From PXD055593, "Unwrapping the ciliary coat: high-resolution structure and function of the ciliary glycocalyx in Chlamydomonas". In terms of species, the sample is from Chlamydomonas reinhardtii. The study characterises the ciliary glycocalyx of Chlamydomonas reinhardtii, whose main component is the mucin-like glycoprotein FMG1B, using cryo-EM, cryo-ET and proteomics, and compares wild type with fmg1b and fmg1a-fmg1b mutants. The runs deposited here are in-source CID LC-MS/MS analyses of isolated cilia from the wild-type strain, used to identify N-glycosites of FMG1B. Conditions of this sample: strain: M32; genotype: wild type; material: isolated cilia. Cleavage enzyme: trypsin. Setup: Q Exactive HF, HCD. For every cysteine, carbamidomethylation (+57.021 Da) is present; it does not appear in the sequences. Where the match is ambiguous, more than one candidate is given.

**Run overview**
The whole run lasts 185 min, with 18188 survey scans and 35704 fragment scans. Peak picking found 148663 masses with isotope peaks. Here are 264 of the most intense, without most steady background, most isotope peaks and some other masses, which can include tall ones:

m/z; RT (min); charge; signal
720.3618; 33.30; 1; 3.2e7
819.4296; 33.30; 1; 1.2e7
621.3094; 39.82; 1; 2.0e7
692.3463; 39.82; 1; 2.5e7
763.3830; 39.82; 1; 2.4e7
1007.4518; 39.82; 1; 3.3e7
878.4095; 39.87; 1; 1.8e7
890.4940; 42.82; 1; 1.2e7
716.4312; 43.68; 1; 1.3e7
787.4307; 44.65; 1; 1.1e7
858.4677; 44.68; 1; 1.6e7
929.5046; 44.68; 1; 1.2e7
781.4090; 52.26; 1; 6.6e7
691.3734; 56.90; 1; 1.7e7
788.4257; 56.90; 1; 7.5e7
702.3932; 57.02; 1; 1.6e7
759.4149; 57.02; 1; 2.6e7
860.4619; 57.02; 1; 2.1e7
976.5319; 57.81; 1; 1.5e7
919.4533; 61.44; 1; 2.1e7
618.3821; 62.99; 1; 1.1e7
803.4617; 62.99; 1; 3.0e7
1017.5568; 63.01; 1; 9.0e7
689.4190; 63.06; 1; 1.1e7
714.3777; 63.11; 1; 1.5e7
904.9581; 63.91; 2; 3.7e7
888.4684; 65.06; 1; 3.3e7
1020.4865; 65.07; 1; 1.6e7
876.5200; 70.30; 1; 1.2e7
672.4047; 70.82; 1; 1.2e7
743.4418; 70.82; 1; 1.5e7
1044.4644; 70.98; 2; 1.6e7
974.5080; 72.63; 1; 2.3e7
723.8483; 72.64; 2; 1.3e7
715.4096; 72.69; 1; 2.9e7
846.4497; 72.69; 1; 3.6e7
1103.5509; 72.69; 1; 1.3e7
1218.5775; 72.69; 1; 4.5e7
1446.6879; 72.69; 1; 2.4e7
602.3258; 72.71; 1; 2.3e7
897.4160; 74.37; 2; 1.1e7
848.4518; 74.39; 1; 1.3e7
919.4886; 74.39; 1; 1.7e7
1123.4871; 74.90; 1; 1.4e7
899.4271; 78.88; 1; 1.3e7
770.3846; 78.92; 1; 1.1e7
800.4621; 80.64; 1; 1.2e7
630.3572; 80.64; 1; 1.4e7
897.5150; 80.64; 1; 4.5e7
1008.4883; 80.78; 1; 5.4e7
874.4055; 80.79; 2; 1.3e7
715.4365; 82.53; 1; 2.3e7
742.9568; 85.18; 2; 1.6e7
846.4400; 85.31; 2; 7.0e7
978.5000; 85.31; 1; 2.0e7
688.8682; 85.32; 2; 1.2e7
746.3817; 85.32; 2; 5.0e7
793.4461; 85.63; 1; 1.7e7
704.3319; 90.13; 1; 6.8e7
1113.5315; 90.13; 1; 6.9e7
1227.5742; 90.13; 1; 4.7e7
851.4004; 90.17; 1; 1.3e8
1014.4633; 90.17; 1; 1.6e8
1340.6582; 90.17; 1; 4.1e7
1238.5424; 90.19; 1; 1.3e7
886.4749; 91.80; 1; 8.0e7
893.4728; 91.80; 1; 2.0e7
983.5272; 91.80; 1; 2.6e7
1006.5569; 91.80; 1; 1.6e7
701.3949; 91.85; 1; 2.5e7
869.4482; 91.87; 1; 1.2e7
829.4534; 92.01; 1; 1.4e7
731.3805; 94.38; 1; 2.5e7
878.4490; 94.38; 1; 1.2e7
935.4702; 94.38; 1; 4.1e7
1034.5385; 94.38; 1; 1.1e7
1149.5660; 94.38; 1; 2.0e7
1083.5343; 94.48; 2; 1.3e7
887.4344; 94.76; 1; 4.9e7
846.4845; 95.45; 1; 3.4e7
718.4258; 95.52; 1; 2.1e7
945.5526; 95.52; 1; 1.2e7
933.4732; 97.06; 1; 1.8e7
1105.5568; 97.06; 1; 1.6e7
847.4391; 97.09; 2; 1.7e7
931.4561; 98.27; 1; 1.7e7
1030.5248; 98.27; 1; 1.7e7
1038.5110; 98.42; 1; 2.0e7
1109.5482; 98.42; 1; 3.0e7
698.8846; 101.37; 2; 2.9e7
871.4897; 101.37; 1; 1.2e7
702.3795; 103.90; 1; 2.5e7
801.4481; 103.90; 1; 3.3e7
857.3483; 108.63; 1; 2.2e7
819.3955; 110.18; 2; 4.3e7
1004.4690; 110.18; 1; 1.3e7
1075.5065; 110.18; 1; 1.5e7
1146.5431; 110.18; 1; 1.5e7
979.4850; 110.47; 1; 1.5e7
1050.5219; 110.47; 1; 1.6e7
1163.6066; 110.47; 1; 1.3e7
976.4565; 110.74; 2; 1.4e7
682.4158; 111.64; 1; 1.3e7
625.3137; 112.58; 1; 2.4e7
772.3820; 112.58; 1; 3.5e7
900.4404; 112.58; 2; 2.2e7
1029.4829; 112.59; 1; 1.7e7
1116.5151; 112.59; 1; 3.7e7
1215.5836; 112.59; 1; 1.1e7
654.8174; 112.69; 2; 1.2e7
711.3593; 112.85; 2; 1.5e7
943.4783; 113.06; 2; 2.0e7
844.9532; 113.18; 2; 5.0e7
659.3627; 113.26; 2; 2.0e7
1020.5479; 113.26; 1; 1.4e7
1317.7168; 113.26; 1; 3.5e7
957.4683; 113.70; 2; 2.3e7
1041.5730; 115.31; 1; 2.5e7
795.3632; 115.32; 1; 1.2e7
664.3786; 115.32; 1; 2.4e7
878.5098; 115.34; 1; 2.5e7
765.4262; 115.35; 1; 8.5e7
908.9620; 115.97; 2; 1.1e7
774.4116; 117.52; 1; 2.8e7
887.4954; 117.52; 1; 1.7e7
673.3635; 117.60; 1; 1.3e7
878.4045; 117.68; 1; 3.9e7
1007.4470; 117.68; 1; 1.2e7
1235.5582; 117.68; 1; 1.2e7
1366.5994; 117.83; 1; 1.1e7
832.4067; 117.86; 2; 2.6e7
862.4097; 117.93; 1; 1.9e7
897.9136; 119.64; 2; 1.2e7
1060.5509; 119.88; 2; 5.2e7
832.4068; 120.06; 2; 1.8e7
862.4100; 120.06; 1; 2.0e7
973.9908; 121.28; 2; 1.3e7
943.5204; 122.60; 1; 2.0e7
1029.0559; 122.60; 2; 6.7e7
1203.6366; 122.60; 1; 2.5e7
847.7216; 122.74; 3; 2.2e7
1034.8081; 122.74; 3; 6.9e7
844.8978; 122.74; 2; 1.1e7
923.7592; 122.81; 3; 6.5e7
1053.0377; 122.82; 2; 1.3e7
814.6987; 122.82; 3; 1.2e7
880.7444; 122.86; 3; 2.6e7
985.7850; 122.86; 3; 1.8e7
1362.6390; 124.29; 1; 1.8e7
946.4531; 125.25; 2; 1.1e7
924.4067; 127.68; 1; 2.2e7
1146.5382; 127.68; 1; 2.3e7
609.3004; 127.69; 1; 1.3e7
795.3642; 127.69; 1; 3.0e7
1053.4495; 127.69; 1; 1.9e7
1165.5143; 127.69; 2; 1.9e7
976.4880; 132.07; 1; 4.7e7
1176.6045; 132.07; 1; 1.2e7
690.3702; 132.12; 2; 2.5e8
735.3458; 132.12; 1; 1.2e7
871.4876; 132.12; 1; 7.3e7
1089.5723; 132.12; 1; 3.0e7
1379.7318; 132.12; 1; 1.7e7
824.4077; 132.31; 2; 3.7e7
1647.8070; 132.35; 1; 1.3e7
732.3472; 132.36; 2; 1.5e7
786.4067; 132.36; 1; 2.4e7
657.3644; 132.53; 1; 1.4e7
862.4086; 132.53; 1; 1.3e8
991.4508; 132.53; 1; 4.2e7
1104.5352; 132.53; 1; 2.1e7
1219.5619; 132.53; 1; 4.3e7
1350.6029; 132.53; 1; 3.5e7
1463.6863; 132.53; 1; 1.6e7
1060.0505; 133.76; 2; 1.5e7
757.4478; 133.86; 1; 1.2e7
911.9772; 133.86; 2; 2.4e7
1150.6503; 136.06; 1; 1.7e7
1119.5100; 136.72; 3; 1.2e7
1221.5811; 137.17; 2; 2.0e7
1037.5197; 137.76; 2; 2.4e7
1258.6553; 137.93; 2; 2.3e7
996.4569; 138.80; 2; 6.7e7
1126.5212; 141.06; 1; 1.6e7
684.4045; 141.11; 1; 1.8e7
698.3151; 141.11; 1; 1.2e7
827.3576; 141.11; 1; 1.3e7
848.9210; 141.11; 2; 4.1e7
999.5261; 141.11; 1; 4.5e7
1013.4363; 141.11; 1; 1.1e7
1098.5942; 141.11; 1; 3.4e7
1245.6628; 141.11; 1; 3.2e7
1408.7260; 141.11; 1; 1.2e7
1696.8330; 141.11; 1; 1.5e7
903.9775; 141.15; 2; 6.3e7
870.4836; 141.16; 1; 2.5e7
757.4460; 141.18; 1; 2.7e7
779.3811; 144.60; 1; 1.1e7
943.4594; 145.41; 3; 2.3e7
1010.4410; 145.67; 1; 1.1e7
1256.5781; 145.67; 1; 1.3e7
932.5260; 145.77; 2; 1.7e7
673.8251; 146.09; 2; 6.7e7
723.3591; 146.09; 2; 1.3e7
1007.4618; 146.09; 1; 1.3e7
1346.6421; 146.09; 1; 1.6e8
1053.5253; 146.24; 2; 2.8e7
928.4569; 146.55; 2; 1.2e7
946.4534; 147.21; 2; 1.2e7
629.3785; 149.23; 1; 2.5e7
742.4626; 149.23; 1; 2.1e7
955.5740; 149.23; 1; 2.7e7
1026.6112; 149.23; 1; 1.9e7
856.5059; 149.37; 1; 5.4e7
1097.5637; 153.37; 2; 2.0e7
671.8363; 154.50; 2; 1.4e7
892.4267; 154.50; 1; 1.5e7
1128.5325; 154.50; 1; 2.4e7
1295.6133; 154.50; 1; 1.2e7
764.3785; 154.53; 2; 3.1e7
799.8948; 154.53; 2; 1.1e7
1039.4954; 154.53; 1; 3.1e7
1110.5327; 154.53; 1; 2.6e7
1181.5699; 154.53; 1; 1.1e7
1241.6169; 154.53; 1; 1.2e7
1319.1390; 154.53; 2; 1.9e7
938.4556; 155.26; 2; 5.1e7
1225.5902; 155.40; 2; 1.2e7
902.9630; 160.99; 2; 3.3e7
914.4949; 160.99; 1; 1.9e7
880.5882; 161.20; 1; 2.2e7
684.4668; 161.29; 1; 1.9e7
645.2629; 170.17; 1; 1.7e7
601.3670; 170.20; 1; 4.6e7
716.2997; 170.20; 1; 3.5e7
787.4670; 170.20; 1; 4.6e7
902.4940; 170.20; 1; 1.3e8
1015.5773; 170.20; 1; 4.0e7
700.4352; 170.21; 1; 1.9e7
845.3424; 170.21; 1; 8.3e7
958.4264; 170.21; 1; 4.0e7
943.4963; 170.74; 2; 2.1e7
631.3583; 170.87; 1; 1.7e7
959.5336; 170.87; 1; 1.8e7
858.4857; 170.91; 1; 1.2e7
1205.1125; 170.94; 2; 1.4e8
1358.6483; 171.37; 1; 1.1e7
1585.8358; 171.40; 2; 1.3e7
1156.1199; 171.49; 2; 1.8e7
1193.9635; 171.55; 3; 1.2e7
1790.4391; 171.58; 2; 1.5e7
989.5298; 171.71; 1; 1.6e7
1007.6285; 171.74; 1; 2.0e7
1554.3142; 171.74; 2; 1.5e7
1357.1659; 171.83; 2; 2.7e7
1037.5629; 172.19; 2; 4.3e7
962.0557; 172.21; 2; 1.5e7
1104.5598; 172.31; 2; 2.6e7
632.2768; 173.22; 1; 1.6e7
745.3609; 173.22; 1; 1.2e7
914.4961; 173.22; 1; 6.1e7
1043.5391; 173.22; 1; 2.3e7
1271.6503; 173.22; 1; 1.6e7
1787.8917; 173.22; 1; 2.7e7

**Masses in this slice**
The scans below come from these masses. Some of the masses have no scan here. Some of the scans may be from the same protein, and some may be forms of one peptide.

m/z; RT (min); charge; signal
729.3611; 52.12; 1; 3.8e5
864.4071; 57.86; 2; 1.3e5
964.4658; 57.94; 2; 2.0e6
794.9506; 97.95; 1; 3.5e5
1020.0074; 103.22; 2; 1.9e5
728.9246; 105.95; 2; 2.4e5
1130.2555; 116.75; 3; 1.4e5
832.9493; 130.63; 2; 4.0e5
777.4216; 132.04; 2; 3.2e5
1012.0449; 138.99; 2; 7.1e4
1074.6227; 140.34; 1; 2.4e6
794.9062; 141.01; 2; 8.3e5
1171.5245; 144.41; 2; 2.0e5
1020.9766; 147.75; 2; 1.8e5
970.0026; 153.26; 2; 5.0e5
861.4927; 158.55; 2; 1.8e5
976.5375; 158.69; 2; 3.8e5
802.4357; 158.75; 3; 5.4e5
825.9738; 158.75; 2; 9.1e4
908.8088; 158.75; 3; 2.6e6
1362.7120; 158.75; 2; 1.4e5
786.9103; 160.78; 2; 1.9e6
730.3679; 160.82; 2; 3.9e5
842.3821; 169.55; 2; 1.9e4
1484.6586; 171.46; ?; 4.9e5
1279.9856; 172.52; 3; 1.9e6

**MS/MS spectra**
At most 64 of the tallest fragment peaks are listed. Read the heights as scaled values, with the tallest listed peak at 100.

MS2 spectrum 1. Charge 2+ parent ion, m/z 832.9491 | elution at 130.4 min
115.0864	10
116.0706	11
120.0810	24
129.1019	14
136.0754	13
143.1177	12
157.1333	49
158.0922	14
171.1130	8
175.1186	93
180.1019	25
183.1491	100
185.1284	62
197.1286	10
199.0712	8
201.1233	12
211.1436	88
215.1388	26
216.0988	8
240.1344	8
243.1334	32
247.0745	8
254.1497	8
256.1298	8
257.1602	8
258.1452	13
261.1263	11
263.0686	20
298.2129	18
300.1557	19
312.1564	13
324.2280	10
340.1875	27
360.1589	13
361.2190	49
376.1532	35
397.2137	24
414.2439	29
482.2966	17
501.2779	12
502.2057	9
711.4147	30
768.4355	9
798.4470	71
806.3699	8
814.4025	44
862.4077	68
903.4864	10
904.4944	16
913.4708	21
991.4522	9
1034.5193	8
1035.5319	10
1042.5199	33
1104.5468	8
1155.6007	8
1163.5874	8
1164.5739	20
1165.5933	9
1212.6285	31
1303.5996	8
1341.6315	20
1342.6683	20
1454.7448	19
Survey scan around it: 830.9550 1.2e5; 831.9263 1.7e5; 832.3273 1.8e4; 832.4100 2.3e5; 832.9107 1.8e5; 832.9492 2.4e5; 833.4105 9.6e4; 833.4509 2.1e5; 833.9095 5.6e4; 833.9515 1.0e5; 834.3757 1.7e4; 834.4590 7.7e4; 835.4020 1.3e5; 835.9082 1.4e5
Peak annotations: 183.1491 = a(2), 175.1186 = y(1), 211.1436 = b(2), 798.4470 = y(8), 1042.5199 = y(10), 1212.6285 = y(12), 711.4147 = y(7), 414.2439 = y(4), 340.1875 = int. PLE, 397.2137 = y(4)-NH3, 913.4708 = y(9), 300.1557 = int. LEG, 1454.7448 = y(14), 158.0922 = y(1)-NH3, 501.2779 = y(5), 324.2280 = b(3), 256.1298 = int. SPA, 240.1344 = int. PAA, 1155.6007 = y(11)
Proposed sequence: LPLEGLEDSPLSPAAR
Probability correct: 99%
From: TOG domain-containing protein (CHLRE_06g278219v5, A0A2K3DP87)
Likely co-fragmented peptide: AILM[Oxidation]DLEPGTMDSVR [z=2] - 185.1284 = b(2), 298.2129 = b(3), 361.2190 = y(3), 862.4077 = y(8), 991.4522 = y(9)

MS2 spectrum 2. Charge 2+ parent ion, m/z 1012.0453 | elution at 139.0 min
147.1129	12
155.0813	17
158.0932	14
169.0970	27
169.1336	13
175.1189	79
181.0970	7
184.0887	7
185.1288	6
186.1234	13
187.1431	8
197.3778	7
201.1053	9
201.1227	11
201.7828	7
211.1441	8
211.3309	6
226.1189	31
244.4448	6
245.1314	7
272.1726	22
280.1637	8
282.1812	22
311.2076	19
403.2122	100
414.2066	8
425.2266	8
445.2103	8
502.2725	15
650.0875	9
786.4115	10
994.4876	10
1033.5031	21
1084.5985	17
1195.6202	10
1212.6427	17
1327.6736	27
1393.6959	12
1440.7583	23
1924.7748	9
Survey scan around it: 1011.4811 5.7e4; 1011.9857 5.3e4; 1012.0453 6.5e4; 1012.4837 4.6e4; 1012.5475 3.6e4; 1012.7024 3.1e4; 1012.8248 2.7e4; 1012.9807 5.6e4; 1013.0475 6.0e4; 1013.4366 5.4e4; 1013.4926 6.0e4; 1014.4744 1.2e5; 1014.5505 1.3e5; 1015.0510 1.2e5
Peak annotations: 175.1189 = y(1), 226.1189 = int. GPA, 1327.6736 = y(13), 1440.7583 = y(14), 282.1812 = int. PAL, 1212.6427 = y(12), 502.2725 = y(4), 158.0932 = y(1)-NH3, 1195.6202 = y(12)-NH3, 414.2066 = y(3)-NH3, 245.1314 = b(2)
Proposed sequence: LMGPALLDQAGGLNAVAQQR
Probability correct: 90%
From: TOG domain-containing protein (CHLRE_06g278219v5, A0A2K3DP87)

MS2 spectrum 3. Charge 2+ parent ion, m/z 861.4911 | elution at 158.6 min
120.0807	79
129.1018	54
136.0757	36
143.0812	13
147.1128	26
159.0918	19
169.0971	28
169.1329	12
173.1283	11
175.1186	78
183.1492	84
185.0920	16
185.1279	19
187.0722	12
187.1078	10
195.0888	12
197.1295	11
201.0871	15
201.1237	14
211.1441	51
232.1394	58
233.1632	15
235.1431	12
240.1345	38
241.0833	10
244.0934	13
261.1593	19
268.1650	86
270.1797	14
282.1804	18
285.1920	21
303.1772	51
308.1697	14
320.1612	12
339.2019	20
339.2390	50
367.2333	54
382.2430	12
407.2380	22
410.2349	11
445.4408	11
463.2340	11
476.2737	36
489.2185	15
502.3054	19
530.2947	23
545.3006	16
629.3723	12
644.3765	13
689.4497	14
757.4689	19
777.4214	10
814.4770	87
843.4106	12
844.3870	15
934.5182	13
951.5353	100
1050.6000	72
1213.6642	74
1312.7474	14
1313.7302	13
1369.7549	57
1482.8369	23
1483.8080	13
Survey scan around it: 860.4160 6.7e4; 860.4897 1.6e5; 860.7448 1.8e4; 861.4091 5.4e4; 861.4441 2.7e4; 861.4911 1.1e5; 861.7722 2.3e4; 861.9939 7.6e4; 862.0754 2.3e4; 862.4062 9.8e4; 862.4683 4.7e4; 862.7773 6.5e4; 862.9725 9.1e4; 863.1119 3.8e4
Peak annotations: 951.5353 = y(9), 814.4770 = y(8), 268.1650 = int. PLG, 183.1492 = int. PL-CO, 175.1186 = y(1), 1213.6642 = y(11), 1050.6000 = y(10), 1369.7549 = y(13), 367.2333 = int. PLGV, 303.1772 = y(3), 211.1441 = int. PL, 240.1345 = b(3), 476.2737 = y(9)^2+, 136.0757 = Y immonium, 169.0971 = int. AP, 1482.8369 = y(14), 530.2947 = int. PLGVY, 407.2380 = int. VHGL, 339.2019 = int. APLG, 282.1804 = int. APL, 545.3006 = y(5), 308.1697 = int. HGL, 1312.7474 = y(12), 270.1797 = int. LGV, 934.5182 = y(9)-NH3, 644.3765 = y(6), 143.0812 = b(2), 320.1612 = int. GVY, 195.0888 = int. HG, 187.0722 = int. EG, 382.2430 = a(5), 410.2349 = b(5)
Proposed sequence: AAPLGVYVHGLVLEGAR
Probability correct: 99%
From: Dynein alpha chain, flagellar outer arm (ODA11, Q39610)

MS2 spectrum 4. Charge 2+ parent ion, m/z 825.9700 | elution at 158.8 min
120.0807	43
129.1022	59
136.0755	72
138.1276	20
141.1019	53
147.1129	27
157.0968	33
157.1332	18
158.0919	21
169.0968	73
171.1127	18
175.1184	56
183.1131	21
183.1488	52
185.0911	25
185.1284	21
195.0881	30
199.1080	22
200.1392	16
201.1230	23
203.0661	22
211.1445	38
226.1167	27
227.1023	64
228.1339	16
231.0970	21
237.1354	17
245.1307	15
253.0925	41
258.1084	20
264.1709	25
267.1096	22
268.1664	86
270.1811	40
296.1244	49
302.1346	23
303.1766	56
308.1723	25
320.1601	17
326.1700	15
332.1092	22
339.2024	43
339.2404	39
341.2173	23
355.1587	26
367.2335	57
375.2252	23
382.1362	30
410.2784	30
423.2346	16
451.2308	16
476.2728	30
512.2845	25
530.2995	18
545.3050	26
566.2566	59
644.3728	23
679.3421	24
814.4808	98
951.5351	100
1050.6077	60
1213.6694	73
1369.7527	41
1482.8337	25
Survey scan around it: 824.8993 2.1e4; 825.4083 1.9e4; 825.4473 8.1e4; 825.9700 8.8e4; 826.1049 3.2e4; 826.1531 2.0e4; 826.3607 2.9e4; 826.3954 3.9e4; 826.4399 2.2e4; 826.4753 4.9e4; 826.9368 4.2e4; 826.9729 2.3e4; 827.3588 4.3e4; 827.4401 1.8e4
Compared with scan 3, this peptide measures about 71.04 Da lighter. The peaks in common include scan 3's y(6), y(8), y(9), y(9)^2+, y(10), y(11), y(13) and y(14). Moved by the same mass: scan 3's b(3) to 169.0968 (b(2) here), b(5) to 339.2024 (b(4) here).
Peak annotations: 951.5351 = y(9), 814.4808 = y(8), 268.1664 = int. PLG, 1213.6694 = y(11), 169.0968 = b(2), 136.0755 = Y immonium, 1050.6077 = y(10), 367.2335 = int. PLGV, 175.1184 = y(1), 303.1766 = y(3), 141.1019 = a(2), 339.2024 = b(4), 1369.7527 = y(13), 270.1811 = int. LGV, 476.2728 = y(9)^2+, 545.3050 = y(5), 308.1723 = int. HGL, 264.1709 = b(3)-H2O, 1482.8337 = y(14), 644.3728 = y(6), 158.0919 = y(1)-NH3, 258.1084 = int. EGA, 530.2995 = int. PLGVY, 320.1601 = int. GVY
Proposed sequence: APLGVYVHGLVLEGAR
Probability correct: 99%
From: Dynein alpha chain, flagellar outer arm (ODA11, Q39610)

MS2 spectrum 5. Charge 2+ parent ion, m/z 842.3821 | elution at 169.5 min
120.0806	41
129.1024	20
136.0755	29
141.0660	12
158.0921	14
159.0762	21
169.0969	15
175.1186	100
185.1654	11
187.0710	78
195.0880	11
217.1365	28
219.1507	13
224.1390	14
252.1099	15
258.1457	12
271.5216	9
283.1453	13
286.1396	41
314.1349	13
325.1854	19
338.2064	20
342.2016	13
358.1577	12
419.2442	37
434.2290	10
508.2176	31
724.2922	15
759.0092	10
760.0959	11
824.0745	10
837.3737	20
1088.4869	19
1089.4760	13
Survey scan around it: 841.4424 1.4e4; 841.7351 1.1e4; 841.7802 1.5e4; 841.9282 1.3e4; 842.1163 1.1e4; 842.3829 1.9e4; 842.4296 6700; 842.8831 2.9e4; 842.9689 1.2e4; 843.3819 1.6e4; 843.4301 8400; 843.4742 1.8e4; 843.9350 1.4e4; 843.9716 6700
Peak annotations: 175.1186 = y(1), 187.0710 = b(2), 120.0806 = F immonium, 286.1396 = b(3), 508.2176 = y(4), 136.0755 = Y immonium, 159.0762 = a(2), 837.3737 = y(7), 1088.4869 = y(10), 252.1099 = int. GGH, 724.2922 = y(6), 158.0921 = y(1)-NH3, 258.1457 = a(3), 195.0880 = int. GH
Proposed sequence: GEVFYGGHITDSMDR
Probability correct: 99%
From: Dynein alpha chain, flagellar outer arm (ODA11, Q39610)

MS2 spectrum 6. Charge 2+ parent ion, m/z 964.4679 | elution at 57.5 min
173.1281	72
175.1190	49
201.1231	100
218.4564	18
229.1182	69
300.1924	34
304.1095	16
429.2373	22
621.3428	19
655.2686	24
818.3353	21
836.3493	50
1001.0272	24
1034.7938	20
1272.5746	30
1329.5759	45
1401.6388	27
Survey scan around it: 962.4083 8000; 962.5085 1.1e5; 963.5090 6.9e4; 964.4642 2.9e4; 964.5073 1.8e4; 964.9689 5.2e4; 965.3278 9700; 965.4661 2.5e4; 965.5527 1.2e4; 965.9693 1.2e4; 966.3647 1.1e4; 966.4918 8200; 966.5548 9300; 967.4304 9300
Peak annotations: 201.1231 = b(2), 173.1281 = a(2), 229.1182 = int. VE, 175.1190 = y(1), 1329.5759 = y(18), 300.1924 = b(3), 1272.5746 = y(17), 429.2373 = b(4)
Proposed sequence: TVVEVAGGGGGGGGGGGGGENAVR
Probability correct: 90%
From: Dynein alpha chain, flagellar outer arm (ODA11, Q39610)

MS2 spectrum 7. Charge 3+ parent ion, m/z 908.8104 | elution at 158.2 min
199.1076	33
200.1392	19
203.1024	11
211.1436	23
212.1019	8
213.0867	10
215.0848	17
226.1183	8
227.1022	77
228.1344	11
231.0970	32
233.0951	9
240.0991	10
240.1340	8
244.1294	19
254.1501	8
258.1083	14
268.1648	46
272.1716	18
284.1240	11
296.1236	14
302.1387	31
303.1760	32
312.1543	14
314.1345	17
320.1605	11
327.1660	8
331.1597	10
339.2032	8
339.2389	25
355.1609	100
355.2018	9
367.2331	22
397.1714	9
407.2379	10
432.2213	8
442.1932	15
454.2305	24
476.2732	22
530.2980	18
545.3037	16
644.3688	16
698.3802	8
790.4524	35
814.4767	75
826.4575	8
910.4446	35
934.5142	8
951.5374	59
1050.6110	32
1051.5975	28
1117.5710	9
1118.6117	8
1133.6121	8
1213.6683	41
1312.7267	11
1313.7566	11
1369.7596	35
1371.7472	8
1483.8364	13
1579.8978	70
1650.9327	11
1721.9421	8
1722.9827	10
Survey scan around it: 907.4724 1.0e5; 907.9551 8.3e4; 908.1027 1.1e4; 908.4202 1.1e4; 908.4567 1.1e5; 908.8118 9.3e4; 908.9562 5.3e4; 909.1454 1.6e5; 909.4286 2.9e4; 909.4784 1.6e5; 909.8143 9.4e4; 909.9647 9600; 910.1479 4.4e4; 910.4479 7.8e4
Compared with scan 3, this peptide measures about 1002.44 Da heavier. Shared peaks include that scan's y(6), y(8), y(9), y(9)^2+, y(10), y(11), y(12) and y(13).
Peak annotations: 355.1609 = int. PEQ, 814.4767 = y(8), 1579.8978 = y(15), 951.5374 = y(9), 268.1648 = int. PLG, 1213.6683 = y(11), 790.4524 = y(15)^2+, 1369.7596 = y(13), 1050.6110 = y(10), 303.1760 = y(3), 454.2305 = int. PEQV, 367.2331 = int. PLGV, 476.2732 = y(9)^2+, 530.2980 = int. PLGVY, 215.0848 = b(2)-H2O, 314.1345 = int. SPE, 644.3688 = y(6), 545.3037 = y(5), 442.1932 = int. SPEQ, 258.1083 = int. EGA, 296.1236 = int. SPE-H2O, 1650.9327 = y(16), 1312.7267 = y(12), 320.1605 = int. GVY, 407.2379 = int. VHGL, 240.0991 = int. EGA-H2O, 233.0951 = b(2), 240.1340 = int. AAP, 432.2213 = y(4), 339.2032 = int. APLG, 934.5142 = y(9)-NH3
Proposed sequence: MTSPEQVTEAAPLGVYVHGLVLEGAR
Probability correct: 99%
From: Dynein alpha chain, flagellar outer arm (ODA11, Q39610)

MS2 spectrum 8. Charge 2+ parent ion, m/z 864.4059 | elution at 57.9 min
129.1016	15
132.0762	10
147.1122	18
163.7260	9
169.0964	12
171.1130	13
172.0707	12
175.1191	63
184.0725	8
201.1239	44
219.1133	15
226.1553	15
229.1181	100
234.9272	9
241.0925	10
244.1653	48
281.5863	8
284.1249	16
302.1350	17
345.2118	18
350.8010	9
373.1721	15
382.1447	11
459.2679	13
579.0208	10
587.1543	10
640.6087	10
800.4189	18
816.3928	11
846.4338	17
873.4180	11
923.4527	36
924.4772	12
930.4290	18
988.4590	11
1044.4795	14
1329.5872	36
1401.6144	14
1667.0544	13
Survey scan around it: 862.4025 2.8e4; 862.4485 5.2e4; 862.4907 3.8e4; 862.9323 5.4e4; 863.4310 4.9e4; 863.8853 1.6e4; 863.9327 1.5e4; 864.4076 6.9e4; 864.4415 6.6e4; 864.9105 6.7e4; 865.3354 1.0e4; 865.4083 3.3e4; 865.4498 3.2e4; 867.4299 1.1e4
Relative to scan 6, the neutral mass is about 200.12 Da lighter. The peaks in common include scan 6's y(1) and y(18). Moved by the same mass: that scan's b(4) to 229.1181 (b(2) here).
Peak annotations: 229.1181 = b(2), 175.1191 = y(1), 201.1239 = a(2), 1329.5872 = y(18), 930.4290 = y(11), 1044.4795 = y(13), 171.1130 = int. VA, 459.2679 = y(4), 172.0707 = int. GGG, 816.3928 = y(9), 873.4180 = y(10)
Proposed sequence: VEVAGGGGGGGGGGGGGENAVR
Probability correct: 90%
From: Dynein alpha chain, flagellar outer arm (ODA11, Q39610)

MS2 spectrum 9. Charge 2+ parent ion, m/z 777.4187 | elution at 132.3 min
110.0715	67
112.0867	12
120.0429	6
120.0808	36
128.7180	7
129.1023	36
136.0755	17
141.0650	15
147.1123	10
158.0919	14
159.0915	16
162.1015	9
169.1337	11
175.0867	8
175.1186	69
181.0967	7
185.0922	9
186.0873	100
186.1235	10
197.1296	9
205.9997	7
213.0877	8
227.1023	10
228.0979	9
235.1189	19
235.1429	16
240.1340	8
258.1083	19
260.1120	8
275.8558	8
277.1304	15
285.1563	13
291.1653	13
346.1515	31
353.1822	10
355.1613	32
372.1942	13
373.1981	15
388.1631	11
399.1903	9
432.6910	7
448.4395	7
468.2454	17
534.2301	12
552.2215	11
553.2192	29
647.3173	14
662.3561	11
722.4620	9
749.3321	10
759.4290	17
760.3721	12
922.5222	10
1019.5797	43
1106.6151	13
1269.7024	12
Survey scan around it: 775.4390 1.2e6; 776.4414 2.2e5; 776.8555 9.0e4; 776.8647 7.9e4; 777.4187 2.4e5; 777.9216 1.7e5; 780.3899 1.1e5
Peak annotations: 186.0873 = b(2), 175.1186 = y(1), 1019.5797 = y(9), 120.0808 = F immonium, 136.0755 = Y immonium, 158.0919 = a(2), 1106.6151 = y(10), 285.1563 = b(3), 1269.7024 = y(11), 112.0867 = R-NH3 immonium, 922.5222 = y(8)
Proposed sequence: ANVYSPVVSTFTLR
Probability correct: 90%
From: Dynein alpha chain, flagellar outer arm (ODA11, Q39610)

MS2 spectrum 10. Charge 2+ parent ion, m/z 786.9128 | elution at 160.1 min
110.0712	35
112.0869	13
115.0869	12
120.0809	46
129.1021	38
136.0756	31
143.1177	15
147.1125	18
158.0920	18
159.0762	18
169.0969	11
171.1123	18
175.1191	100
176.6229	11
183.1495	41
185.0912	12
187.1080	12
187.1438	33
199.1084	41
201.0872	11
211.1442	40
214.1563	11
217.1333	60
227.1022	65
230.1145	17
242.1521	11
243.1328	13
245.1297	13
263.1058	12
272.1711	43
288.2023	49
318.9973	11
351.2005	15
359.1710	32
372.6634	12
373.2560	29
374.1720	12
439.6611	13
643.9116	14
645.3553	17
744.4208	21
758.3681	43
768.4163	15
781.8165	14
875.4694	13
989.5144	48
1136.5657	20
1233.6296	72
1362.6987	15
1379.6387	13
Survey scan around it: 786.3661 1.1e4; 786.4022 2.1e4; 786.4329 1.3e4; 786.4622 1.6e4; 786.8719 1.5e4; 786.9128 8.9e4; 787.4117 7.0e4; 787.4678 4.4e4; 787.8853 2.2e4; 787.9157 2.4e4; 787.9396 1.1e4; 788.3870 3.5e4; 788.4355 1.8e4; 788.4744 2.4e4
Peak annotations: 175.1191 = y(1), 1233.6296 = y(10), 288.2023 = y(2), 989.5144 = y(8), 120.0809 = F immonium, 183.1495 = a(2), 211.1442 = b(2), 359.1710 = int. PFN, 744.4208 = y(6), 1136.5657 = y(9), 158.0920 = y(1)-NH3, 645.3553 = y(5), 1362.6987 = y(11), 112.0869 = R-NH3 immonium, 875.4694 = y(7), 374.1720 = int. EPF
Proposed sequence: LPEPFNMVEVELR
Probability correct: 99%
From: Dynein alpha chain, flagellar outer arm (ODA11, Q39610)

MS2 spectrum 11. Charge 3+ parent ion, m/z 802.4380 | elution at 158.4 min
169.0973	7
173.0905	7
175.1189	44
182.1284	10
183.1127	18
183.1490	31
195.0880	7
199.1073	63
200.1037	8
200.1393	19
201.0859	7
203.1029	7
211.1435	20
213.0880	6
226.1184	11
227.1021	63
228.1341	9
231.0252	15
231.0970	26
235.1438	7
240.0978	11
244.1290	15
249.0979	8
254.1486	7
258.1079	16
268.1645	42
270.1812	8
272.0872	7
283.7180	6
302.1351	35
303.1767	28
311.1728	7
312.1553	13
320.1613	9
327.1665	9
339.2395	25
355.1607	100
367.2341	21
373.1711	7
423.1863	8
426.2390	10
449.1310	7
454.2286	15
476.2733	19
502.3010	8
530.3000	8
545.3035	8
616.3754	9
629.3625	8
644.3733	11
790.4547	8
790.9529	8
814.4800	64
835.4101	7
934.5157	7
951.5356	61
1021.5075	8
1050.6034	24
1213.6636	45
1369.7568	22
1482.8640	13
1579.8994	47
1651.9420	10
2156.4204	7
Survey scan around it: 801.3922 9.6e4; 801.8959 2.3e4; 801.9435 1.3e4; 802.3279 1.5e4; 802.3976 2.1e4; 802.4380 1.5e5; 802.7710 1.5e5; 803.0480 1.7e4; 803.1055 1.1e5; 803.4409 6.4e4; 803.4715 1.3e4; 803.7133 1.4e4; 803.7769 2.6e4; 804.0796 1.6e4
Relative to scan 7, this peptide measures about 319.12 Da lighter. The two peak together, so the shorter may have broken off the longer in the ion source. Shared peaks include scan 7's y(8), y(9), y(9)^2+, y(10), y(11), y(13), y(15) and y(15)^2+.
Peak annotations: 355.1607 = b(3), 814.4800 = y(8), 227.1021 = b(2), 199.1073 = a(2), 951.5356 = y(9), 1579.8994 = y(15), 1213.6636 = y(11), 175.1189 = y(1), 268.1645 = int. PLG, 302.1351 = int. TEA, 183.1490 = int. PL-CO, 303.1767 = y(3), 231.0970 = int. TE, 1050.6034 = y(10), 1369.7568 = y(13), 367.2341 = int. PLGV, 211.1435 = int. PL, 200.1393 = int. QV-CO, 476.2733 = y(9)^2+, 258.1079 = int. EQ, 454.2286 = b(4), 240.0978 = int. EQ-H2O, 644.3733 = y(6), 228.1341 = int. QV, 327.1665 = a(3), 320.1613 = int. GVY, 629.3625 = int. PLGVYV, 790.9529 = y(15)^2+ isotope, 790.4547 = y(15)^2+, 270.1812 = int. LGV, 545.3035 = y(5), 530.3000 = int. PLGVY, 173.0905 = int. EA-CO, 373.1711 = int. TEAA, 169.0973 = int. AP, 934.5157 = y(9)-NH3, 203.1029 = int. TE-CO, 195.0880 = int. HG, 201.0859 = int. EA, 213.0880 = int. TE-H2O
Proposed sequence: PEQVTEAAPLGVYVHGLVLEGAR
Probability correct: 99%
From: Dynein alpha chain, flagellar outer arm (ODA11, Q39610)

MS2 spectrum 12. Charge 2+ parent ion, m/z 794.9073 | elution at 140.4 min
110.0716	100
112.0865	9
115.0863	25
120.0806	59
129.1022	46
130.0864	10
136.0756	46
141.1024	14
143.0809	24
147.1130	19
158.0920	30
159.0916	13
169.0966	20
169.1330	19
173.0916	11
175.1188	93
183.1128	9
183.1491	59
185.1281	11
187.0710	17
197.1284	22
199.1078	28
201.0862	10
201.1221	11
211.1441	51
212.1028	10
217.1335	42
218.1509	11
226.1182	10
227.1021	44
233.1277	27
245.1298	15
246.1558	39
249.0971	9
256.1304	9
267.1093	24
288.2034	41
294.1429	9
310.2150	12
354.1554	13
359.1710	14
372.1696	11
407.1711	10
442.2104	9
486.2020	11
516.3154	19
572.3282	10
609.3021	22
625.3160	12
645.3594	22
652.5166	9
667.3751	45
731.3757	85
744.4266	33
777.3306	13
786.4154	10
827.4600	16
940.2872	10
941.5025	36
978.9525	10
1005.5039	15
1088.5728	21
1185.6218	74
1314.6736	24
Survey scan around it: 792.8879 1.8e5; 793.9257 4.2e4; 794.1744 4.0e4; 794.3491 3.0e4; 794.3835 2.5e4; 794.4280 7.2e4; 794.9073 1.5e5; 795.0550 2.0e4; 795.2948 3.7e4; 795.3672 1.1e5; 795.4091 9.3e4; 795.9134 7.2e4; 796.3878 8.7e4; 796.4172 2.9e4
Against scan 10, this peptide measures about 15.99 Da heavier. Recurring here: scan 10's b(2), y(1), y(2), y(5) and y(6). Moved by the same mass: scan 10's y(8) to 1005.5039.
Peak annotations: 175.1188 = y(1), 1185.6218 = y(10)-CH4SO, 120.0806 = F immonium, 183.1491 = a(2), 211.1441 = b(2), 288.2034 = y(2), 941.5025 = y(8)-CH4SO, 744.4266 = y(6), 158.0920 = y(1)-NH3, 1314.6736 = y(11)-CH4SO, 645.3594 = y(5), 1088.5728 = y(9)-CH4SO, 516.3154 = y(4), 827.4600 = y(7)-CH4SO, 1005.5039 = y(8), 359.1710 = int. PFN, 625.3160 = y(10)^2+, 112.0865 = R-NH3 immonium
Proposed sequence: LPEPFNM[Oxidation]VEVELR
Probability correct: 99%
From: Dynein alpha chain, flagellar outer arm (ODA11, Q39610)

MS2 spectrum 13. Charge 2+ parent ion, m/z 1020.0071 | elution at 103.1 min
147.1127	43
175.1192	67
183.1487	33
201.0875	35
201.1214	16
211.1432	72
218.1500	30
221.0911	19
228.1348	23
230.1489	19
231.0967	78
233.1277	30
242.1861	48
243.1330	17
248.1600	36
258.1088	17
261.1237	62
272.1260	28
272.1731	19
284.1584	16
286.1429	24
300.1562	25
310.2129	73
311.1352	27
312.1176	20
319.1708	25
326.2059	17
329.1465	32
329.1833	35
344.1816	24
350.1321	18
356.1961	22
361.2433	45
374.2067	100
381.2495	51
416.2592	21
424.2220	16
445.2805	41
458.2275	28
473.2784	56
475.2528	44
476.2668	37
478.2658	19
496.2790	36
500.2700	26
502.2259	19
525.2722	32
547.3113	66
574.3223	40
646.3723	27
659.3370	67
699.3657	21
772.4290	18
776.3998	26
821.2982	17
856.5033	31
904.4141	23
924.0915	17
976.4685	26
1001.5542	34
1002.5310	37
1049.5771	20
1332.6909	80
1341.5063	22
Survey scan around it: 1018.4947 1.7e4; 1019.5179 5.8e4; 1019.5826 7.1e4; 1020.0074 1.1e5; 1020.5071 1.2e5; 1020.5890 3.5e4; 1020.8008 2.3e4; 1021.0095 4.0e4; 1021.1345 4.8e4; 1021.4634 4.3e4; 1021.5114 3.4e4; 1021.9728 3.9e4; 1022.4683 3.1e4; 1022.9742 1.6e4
Peak annotations: 242.1861 = b(2), 475.2528 = y(4), 147.1127 = y(1), 574.3223 = y(5), 329.1833 = y(3)-H2O, 218.1500 = y(2), 458.2275 = y(4)-NH3, 976.4685 = y(9), 776.3998 = y(7), 326.2059 = b(3)-NH3, 201.1214 = y(2)-NH3
Proposed sequence: LKTELEGYEAEAMVQEAK
Probability correct: 90%
From: Cilia- and flagella-associated protein 73 (FAP73, M1V4Y8)

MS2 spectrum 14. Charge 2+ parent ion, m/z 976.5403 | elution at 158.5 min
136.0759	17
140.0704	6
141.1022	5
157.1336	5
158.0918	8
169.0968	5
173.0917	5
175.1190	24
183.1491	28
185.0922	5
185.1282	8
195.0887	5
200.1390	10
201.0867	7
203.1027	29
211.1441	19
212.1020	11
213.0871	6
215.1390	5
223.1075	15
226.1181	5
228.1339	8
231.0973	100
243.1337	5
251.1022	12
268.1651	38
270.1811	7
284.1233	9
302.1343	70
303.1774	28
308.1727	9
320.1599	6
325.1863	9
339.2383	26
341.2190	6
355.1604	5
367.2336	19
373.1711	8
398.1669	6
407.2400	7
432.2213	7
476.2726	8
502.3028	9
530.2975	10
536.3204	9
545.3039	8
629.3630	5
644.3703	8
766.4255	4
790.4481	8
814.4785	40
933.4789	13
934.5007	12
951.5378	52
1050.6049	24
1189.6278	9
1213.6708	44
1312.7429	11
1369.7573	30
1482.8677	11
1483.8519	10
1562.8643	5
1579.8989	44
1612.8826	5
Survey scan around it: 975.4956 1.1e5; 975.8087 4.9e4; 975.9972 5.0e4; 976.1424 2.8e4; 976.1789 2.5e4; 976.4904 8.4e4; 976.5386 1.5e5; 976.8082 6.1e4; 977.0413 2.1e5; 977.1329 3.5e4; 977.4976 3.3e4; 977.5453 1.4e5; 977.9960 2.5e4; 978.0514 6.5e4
Relative to scan 3, the neutral mass is about 230.10 Da heavier. The peaks in common include that scan's y(6), y(8), y(9), y(9)^2+, y(10), y(11), y(12) and y(13). Moved by the same mass: that scan's b(2) to 373.1711 (b(4) here).
Peak annotations: 231.0973 = b(2), 302.1343 = b(3), 951.5378 = y(9), 1213.6708 = y(11), 1579.8989 = y(15), 814.4785 = y(8), 268.1651 = int. PLG, 1369.7573 = y(13), 203.1027 = a(2), 303.1774 = y(3), 183.1491 = int. PL-CO, 1050.6049 = y(10), 175.1190 = y(1), 367.2336 = int. PLGV, 211.1441 = int. PL, 136.0759 = Y immonium, 1312.7429 = y(12), 530.2975 = int. PLGVY, 284.1233 = b(3)-H2O, 308.1727 = int. HGL, 158.0918 = y(1)-NH3, 790.4481 = y(15)^2+, 373.1711 = b(4), 476.2726 = y(9)^2+, 644.3703 = y(6), 545.3039 = y(5), 201.0867 = int. EA, 270.1811 = int. LGV, 407.2400 = int. VHGL, 432.2213 = y(4), 213.0871 = b(2)-H2O, 320.1599 = int. GVY, 141.1022 = int. AP-CO, 629.3630 = int. PLGVYV, 1562.8643 = y(15)-NH3, 243.1337 = int. LE, 195.0887 = int. HG, 169.0968 = int. AP, 173.0917 = int. EA-CO, 215.1390 = int. LE-CO, 355.1604 = b(4)-H2O
Proposed sequence: TEAAPLGVYVHGLVLEGAR
Probability correct: 99%
From: Dynein alpha chain, flagellar outer arm (ODA11, Q39610)

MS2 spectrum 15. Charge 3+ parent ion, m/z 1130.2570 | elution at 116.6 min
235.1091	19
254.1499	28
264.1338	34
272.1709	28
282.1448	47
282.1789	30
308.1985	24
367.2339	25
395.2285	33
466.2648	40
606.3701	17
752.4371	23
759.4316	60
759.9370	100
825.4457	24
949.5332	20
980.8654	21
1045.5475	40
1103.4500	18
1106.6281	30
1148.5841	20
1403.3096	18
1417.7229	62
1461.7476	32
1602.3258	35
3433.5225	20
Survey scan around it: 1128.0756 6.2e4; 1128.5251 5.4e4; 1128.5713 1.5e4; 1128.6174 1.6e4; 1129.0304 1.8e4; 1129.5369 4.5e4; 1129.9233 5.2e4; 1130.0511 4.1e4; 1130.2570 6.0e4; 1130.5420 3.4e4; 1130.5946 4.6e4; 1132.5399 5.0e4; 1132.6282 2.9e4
Peak annotations: 759.9370 = y(15)^2+ isotope, 1417.7229 = y(29)^2+, 759.4316 = y(15)^2+, 282.1448 = b(3), 466.2648 = b(5), 264.1338 = b(3)-H2O, 395.2285 = b(4), 1106.6281 = y(11), 282.1789 = int. PLA, 254.1499 = a(3), 367.2339 = a(4), 308.1985 = int. PPL, 235.1091 = int. YA, 606.3701 = int. PARPLA
Proposed sequence: SPPLASPGVYATASPAASEDSPARPLAPASPALNR selected as M+2
Probability correct: 60%
From: TOG domain-containing protein (CHLRE_06g278219v5, A0A2K3DP87), if the peptide is right

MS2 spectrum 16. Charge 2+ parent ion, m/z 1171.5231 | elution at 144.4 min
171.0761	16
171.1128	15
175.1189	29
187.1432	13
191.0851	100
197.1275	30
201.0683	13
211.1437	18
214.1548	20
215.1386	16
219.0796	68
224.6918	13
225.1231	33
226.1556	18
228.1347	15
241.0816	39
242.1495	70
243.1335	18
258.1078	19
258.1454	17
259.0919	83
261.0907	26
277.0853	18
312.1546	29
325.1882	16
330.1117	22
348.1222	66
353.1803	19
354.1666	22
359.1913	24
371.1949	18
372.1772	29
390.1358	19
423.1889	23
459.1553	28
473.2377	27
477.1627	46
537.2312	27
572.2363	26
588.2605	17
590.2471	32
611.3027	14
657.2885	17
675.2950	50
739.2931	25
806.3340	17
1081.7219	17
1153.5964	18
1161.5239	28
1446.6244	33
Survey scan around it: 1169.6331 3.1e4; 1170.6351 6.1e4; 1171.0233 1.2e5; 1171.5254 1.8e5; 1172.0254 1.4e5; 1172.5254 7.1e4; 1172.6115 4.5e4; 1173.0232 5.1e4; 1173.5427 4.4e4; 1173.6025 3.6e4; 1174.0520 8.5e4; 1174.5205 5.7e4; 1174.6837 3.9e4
Peak annotations: 191.0851 = a(2), 242.1495 = int. GAL, 219.0796 = b(2), 348.1222 = b(3), 675.2950 = y(6)-CH4SO, 477.1627 = b(4), 590.2471 = b(5), 372.1772 = int. EEL, 459.1553 = b(4)-H2O, 1161.5239 = y(11)-CH4SO, 537.2312 = y(4), 572.2363 = b(5)-H2O, 739.2931 = y(6), 359.1913 = y(3)-CH4SO, 423.1889 = y(3), 354.1666 = int. EEL-H2O, 330.1117 = b(3)-H2O, 806.3340 = y(7)-CH4SO, 588.2605 = y(5)-CH4SO, 258.1454 = y(2)-H2O, 201.0683 = b(2)-H2O
Proposed sequence: SMEELQLGLDGALNMSDNM[Oxidation]EK selected as M+1
Probability correct: 70%
Other possibilities: SMEELQLGLDGALN[Deamidated]MSDNM[Oxidation]EK 15%; SMEELQ[Deamidated]LGLDGALNMSDNM[Oxidation]EK 5%
Either deamidation, or the instrument picked a heavier isotope.
From: Dynein alpha chain, flagellar outer arm (ODA11, Q39610)

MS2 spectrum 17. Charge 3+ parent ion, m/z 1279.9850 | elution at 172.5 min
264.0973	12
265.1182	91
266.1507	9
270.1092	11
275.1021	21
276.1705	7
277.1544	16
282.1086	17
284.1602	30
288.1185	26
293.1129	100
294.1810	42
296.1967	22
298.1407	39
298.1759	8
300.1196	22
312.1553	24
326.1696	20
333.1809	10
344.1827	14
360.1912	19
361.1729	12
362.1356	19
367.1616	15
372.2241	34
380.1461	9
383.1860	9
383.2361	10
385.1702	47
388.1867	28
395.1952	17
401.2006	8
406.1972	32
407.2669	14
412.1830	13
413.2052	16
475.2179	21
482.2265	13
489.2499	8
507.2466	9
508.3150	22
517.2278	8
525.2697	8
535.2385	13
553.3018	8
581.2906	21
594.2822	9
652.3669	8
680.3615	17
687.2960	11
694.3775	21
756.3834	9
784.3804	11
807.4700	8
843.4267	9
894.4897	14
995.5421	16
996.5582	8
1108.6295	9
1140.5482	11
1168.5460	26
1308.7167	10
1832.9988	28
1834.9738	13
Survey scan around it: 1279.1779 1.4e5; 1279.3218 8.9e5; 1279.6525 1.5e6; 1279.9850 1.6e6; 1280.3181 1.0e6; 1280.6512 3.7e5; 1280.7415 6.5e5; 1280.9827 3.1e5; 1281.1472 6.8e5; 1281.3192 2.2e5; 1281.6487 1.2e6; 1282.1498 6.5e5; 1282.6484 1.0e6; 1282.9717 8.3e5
Peak annotations: 293.1129 = b(2), 265.1182 = a(2), 385.1702 = int. PAES, 294.1810 = y(2), 298.1407 = int. PAE, 406.1972 = b(3), 284.1602 = int. SPV, 388.1867 = b(3)-H2O, 1832.9988 = y(17), 288.1185 = int. AES, 508.3150 = y(4), 296.1967 = int. PVV, 694.3775 = y(6), 275.1021 = b(2)-H2O, 581.2906 = int. PAESPV, 326.1696 = int. IET-H2O, 277.1544 = y(2)-NH3, 413.2052 = int. ESPV, 995.5421 = y(9), 344.1827 = int. IET, 894.4897 = y(8), 407.2669 = y(3), 535.2385 = b(4), 482.2265 = int. PAESP, 412.1830 = int. PNAE, 270.1092 = int. AES-H2O, 1108.6295 = y(10), 266.1507 = int. SPV-H2O, 507.2466 = a(4), 401.2006 = int. AELS, 807.4700 = y(7), 525.2697 = int. PNAEL, 298.1759 = int. SLP, 517.2278 = b(4)-H2O, 276.1705 = y(2)-H2O
Proposed sequence: EYIETSLPAESPVVYGMHPNAELSLLTSLGETLFK selected as M+2
Probability correct: 85%
From: Dynein alpha chain, flagellar outer arm (ODA11, Q39610)

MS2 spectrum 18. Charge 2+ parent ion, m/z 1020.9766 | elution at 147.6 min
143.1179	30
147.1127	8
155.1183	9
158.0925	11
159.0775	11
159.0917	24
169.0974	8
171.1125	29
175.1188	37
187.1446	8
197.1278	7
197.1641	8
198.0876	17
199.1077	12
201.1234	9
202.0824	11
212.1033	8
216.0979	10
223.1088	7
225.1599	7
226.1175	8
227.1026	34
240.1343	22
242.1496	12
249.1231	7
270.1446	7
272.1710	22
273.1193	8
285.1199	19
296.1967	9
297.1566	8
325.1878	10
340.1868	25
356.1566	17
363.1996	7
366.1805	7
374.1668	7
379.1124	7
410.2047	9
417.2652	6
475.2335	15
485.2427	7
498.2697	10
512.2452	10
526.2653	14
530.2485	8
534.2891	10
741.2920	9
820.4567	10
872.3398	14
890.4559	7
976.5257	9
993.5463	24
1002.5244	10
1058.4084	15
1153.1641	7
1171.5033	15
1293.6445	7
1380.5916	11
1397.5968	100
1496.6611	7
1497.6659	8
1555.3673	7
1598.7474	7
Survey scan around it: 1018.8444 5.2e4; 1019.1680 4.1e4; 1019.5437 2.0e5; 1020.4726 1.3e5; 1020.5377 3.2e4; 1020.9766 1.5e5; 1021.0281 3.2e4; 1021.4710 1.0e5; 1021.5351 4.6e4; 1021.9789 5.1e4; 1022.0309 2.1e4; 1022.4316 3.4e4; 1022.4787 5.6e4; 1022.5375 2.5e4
Peak annotations: 1397.5968 = y(11), 175.1188 = y(1), 143.1179 = a(2), 171.1125 = b(2), 340.1868 = int. PEL, 159.0917 = W immonium, 1171.5033 = y(9), 526.2653 = b(6)-H2O, 872.3398 = y(7), 242.1496 = b(3), 158.0925 = y(1)-NH3, 1497.6659 = y(12) isotope, 273.1193 = int. ASN, 363.1996 = y(3), 1496.6611 = y(12), 379.1124 = int. MSC, 374.1668 = int. ASNT
Proposed sequence: GIASNTVPELWMSCMSTR selected as M+1
Probability correct: 99%
From: Dynein alpha chain, flagellar outer arm (ODA11, Q39610)

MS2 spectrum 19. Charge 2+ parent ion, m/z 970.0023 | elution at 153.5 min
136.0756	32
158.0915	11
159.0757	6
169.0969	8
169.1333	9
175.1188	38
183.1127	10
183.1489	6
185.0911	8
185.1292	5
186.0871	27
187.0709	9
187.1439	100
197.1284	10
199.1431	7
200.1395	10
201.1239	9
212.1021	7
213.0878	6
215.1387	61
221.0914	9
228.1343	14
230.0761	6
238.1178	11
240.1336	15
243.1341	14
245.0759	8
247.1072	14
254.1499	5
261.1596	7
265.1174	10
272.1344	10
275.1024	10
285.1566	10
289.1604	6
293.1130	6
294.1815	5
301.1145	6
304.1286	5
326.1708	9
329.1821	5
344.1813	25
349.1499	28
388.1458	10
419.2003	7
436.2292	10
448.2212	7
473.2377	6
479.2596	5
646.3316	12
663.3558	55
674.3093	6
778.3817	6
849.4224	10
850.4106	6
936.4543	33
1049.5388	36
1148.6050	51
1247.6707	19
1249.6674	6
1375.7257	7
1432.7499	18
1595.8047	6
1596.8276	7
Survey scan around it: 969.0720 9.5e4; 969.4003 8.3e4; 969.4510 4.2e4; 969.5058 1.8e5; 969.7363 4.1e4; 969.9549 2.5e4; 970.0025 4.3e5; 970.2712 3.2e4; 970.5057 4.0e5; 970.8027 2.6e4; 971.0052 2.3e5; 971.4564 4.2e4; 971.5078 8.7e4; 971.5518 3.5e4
Peak annotations: 187.1439 = a(2), 215.1387 = b(2), 663.3558 = y(5), 1148.6050 = y(10), 175.1188 = y(1), 1049.5388 = y(9), 936.4543 = y(8), 136.0756 = Y immonium, 349.1499 = int. YGQ, 186.0871 = int. GQ, 344.1813 = b(3), 1247.6707 = y(11), 1432.7499 = y(13), 228.1343 = int. QV, 243.1341 = int. LE, 646.3316 = y(5)-NH3, 158.0915 = y(1)-NH3, 200.1395 = int. QV-CO, 265.1174 = int. EY-CO, 436.2292 = y(3), 272.1344 = y(2)-NH3, 183.1127 = int. LS-H2O, 849.4224 = y(7), 285.1566 = int. GQV, 388.1458 = int. SADN, 197.1284 = b(2)-H2O, 275.1024 = int. EY-H2O, 221.0914 = int. YG, 326.1708 = b(3)-H2O, 201.1239 = int. LS, 187.0709 = int. AD, 419.2003 = y(3)-NH3, 199.1431 = int. VV, 1375.7257 = y(12), 261.1596 = int. IF, 448.2212 = int. YGQV, 230.0761 = int. DN, 1595.8047 = y(14), 293.1130 = int. EY, 159.0757 = int. SA, 674.3093 = b(6)-H2O, 289.1604 = y(2), 778.3817 = y(6), 301.1145 = int. ADN
Proposed sequence: TLEYGQVVLSADNIFNR
Probability correct: 99%
From: Cilia- and flagella-associated protein 73 (FAP73, M1V4Y8)

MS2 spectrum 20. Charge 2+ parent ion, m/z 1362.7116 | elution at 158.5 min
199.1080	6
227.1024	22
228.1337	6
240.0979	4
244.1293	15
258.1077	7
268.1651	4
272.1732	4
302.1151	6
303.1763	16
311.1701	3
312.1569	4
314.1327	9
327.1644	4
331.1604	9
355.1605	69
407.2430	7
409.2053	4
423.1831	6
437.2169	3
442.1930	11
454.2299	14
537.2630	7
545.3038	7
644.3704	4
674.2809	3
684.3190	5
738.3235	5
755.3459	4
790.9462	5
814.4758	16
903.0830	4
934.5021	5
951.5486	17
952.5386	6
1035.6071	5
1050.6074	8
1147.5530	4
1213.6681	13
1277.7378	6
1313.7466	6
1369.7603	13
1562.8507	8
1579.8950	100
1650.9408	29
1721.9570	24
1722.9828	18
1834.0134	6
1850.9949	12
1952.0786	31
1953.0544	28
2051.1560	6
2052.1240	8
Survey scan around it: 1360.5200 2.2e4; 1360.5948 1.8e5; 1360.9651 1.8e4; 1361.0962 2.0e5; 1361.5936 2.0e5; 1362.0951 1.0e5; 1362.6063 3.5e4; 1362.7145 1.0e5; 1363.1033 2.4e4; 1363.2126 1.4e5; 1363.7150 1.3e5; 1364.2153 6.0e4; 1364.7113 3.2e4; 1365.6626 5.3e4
Same neutral mass as scan 7, at another charge and at about the same time. The peaks in common include that scan's y(6), y(8), y(9), y(10), y(11), y(13), y(15) and y(16).
Peak annotations: 1579.8950 = y(15), 355.1605 = int. PEQ, 1952.0786 = y(19), 1650.9408 = y(16), 1721.9570 = y(17), 227.1024 = int. PE, 951.5486 = y(9), 303.1763 = y(3), 814.4758 = y(8), 454.2299 = int. PEQV, 1213.6681 = y(11), 1369.7603 = y(13), 1850.9949 = y(18), 442.1930 = int. SPEQ, 314.1327 = int. SPE, 1562.8507 = y(15)-NH3, 1050.6074 = y(10), 545.3038 = y(5), 407.2430 = int. VHGL, 258.1077 = int. EQ, 228.1337 = int. QV, 302.1151 = b(3)-H2O, 2051.1560 = y(20), 199.1080 = int. PE-CO, 1834.0134 = y(18)-NH3, 684.3190 = int. PEQVTE, 934.5021 = y(9)-NH3, 644.3704 = y(6), 755.3459 = b(7)-H2O, 268.1651 = int. PLG, 240.0979 = int. EQ-H2O, 674.2809 = b(6)
Proposed sequence: MTSPEQVTEAAPLGVYVHGLVLEGAR
Probability correct: 99%
From: Dynein alpha chain, flagellar outer arm (ODA11, Q39610)

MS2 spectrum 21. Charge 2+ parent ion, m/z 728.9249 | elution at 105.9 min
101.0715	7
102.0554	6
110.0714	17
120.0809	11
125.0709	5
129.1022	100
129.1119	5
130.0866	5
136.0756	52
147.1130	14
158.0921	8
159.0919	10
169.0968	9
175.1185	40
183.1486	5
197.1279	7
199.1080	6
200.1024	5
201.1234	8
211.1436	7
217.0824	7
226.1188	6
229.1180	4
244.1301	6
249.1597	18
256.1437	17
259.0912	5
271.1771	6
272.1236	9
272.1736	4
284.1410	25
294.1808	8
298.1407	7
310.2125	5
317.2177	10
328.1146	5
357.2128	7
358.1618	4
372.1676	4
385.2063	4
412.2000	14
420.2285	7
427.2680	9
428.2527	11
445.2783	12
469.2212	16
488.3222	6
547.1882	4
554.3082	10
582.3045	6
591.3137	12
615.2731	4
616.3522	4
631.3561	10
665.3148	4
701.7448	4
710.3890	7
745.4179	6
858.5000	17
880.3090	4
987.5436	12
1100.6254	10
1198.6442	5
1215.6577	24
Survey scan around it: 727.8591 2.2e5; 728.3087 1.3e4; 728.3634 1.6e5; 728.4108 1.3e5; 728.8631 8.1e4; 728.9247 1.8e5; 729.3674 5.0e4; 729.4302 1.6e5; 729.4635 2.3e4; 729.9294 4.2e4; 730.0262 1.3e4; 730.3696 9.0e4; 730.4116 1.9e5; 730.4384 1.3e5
Peak annotations: 175.1185 = y(1), 1215.6577 = y(10), 858.5000 = y(7), 987.5436 = y(8), 1100.6254 = y(9), 158.0921 = y(1)-NH3, 101.0715 = Q immonium, 357.2128 = b(3), 271.1771 = y(2)-NH3, 102.0554 = E immonium, 488.3222 = y(4), 745.4179 = y(6), 582.3045 = b(5)-NH3, 129.1119 = R immonium, 358.1618 = int. DLE
Proposed sequence: LKDLELQESLIR
Probability correct: 95%
From: Cilia- and flagella-associated protein 73 (FAP73, M1V4Y8)

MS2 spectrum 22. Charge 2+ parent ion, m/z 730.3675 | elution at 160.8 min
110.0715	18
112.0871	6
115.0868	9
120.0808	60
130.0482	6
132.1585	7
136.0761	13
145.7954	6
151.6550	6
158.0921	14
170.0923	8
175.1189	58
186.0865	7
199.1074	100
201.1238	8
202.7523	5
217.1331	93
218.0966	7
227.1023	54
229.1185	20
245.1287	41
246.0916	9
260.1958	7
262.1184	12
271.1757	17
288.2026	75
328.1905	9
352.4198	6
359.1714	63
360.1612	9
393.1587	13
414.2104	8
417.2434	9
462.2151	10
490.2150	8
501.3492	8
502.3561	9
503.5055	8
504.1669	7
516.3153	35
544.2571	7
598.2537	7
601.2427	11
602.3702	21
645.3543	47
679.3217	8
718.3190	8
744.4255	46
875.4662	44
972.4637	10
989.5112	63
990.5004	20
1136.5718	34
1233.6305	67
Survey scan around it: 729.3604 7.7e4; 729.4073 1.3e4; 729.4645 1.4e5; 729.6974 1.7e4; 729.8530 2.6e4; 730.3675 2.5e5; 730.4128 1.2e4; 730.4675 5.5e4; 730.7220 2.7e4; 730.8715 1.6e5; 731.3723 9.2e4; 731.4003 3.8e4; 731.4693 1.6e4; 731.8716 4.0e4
Compared with scan 10, this peptide measures about 113.09 Da lighter. The peaks in common include that scan's y(1), y(2), y(5), y(6), y(7), y(8), y(9) and y(10).
Peak annotations: 199.1074 = a(2), 217.1331 = int. PF-CO, 288.2026 = y(2), 1233.6305 = y(10), 359.1714 = int. PFN, 989.5112 = y(8), 120.0808 = F immonium, 175.1189 = y(1), 227.1023 = b(2), 645.3543 = y(5), 744.4255 = y(6), 875.4662 = y(7), 245.1287 = int. PF, 516.3153 = y(4), 1136.5718 = y(9), 229.1185 = int. VE, 271.1757 = y(2)-NH3, 158.0921 = y(1)-NH3, 393.1587 = int. FNM, 262.1184 = int. FN, 360.1612 = int. MVE, 246.0916 = int. NM, 417.2434 = y(3), 490.2150 = int. PFNM, 201.1238 = int. VE-CO, 718.3190 = int. PFNMVE, 218.0966 = int. NM-CO, 112.0871 = R-NH3 immonium
Proposed sequence: PEPFNMVEVELR
Probability correct: 99%
From: Dynein alpha chain, flagellar outer arm (ODA11, Q39610)

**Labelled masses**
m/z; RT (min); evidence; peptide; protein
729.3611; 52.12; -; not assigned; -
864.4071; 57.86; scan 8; VEVAGGGGGGGGGGGGGENAVR; ODA11
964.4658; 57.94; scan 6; TVVEVAGGGGGGGGGGGGGENAVR; ODA11
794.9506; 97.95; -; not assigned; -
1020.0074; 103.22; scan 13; LKTELEGYEAEAMVQEAK; FAP73
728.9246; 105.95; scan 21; LKDLELQESLIR; FAP73
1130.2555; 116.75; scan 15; SPPLASPGVYATASPAASEDSPARPLAPASPALNR selected as M+2 (uncertain); TOG domain-containing protein (A0A2K3DP87), if the peptide is right
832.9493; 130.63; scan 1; LPLEGLEDSPLSPAAR; TOG domain-containing protein (A0A2K3DP87)
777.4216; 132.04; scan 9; ANVYSPVVSTFTLR; ODA11
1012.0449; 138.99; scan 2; LMGPALLDQAGGLNAVAQQR; TOG domain-containing protein (A0A2K3DP87)
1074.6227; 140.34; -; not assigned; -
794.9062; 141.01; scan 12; LPEPFNM[Oxidation]VEVELR; ODA11
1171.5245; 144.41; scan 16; SMEELQLGLDGALNMSDNM[Oxidation]EK selected as M+1 (uncertain); ODA11
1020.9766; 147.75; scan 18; GIASNTVPELWMSCMSTR selected as M+1; ODA11
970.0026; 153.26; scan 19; TLEYGQVVLSADNIFNR; FAP73
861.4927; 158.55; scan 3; AAPLGVYVHGLVLEGAR; ODA11
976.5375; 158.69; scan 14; TEAAPLGVYVHGLVLEGAR; ODA11
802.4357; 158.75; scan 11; PEQVTEAAPLGVYVHGLVLEGAR; ODA11
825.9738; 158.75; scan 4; APLGVYVHGLVLEGAR; ODA11
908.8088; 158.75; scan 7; MTSPEQVTEAAPLGVYVHGLVLEGAR; ODA11
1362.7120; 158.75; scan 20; MTSPEQVTEAAPLGVYVHGLVLEGAR; ODA11
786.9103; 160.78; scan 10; LPEPFNMVEVELR; ODA11
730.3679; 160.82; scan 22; PEPFNMVEVELR; ODA11
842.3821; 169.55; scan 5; GEVFYGGHITDSMDR; ODA11
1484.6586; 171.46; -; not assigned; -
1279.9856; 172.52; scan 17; EYIETSLPAESPVVYGMHPNAELSLLTSLGETLFK selected as M+2; ODA11

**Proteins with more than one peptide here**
- Scans 1 and 2: 2 peptides of TOG domain-containing protein (CHLRE_06g278219v5, A0A2K3DP87). These scans cover residues 512-527 and 1498-1517 of its 1560 residues. Scan 15 may belong here too.
- Scans 3, 4, 5, 6, 7, 8, 9, 10, 11, 12, 14, 16, 17, 18, 20 and 22: 14 peptides of Dynein alpha chain, flagellar outer arm (ODA11, Q39610). These scans cover residues 4100-4114, 4165-4223, 4233-4245, 4273-4293, 4297-4314, 4388-4413 and 4463-4476 of its 4499 residues.
- Scans 13, 19 and 21: 3 peptides of Cilia- and flagella-associated protein 73 (FAP73, M1V4Y8). These scans cover residues 66-77, 210-227 and 239-255 of its 308 residues.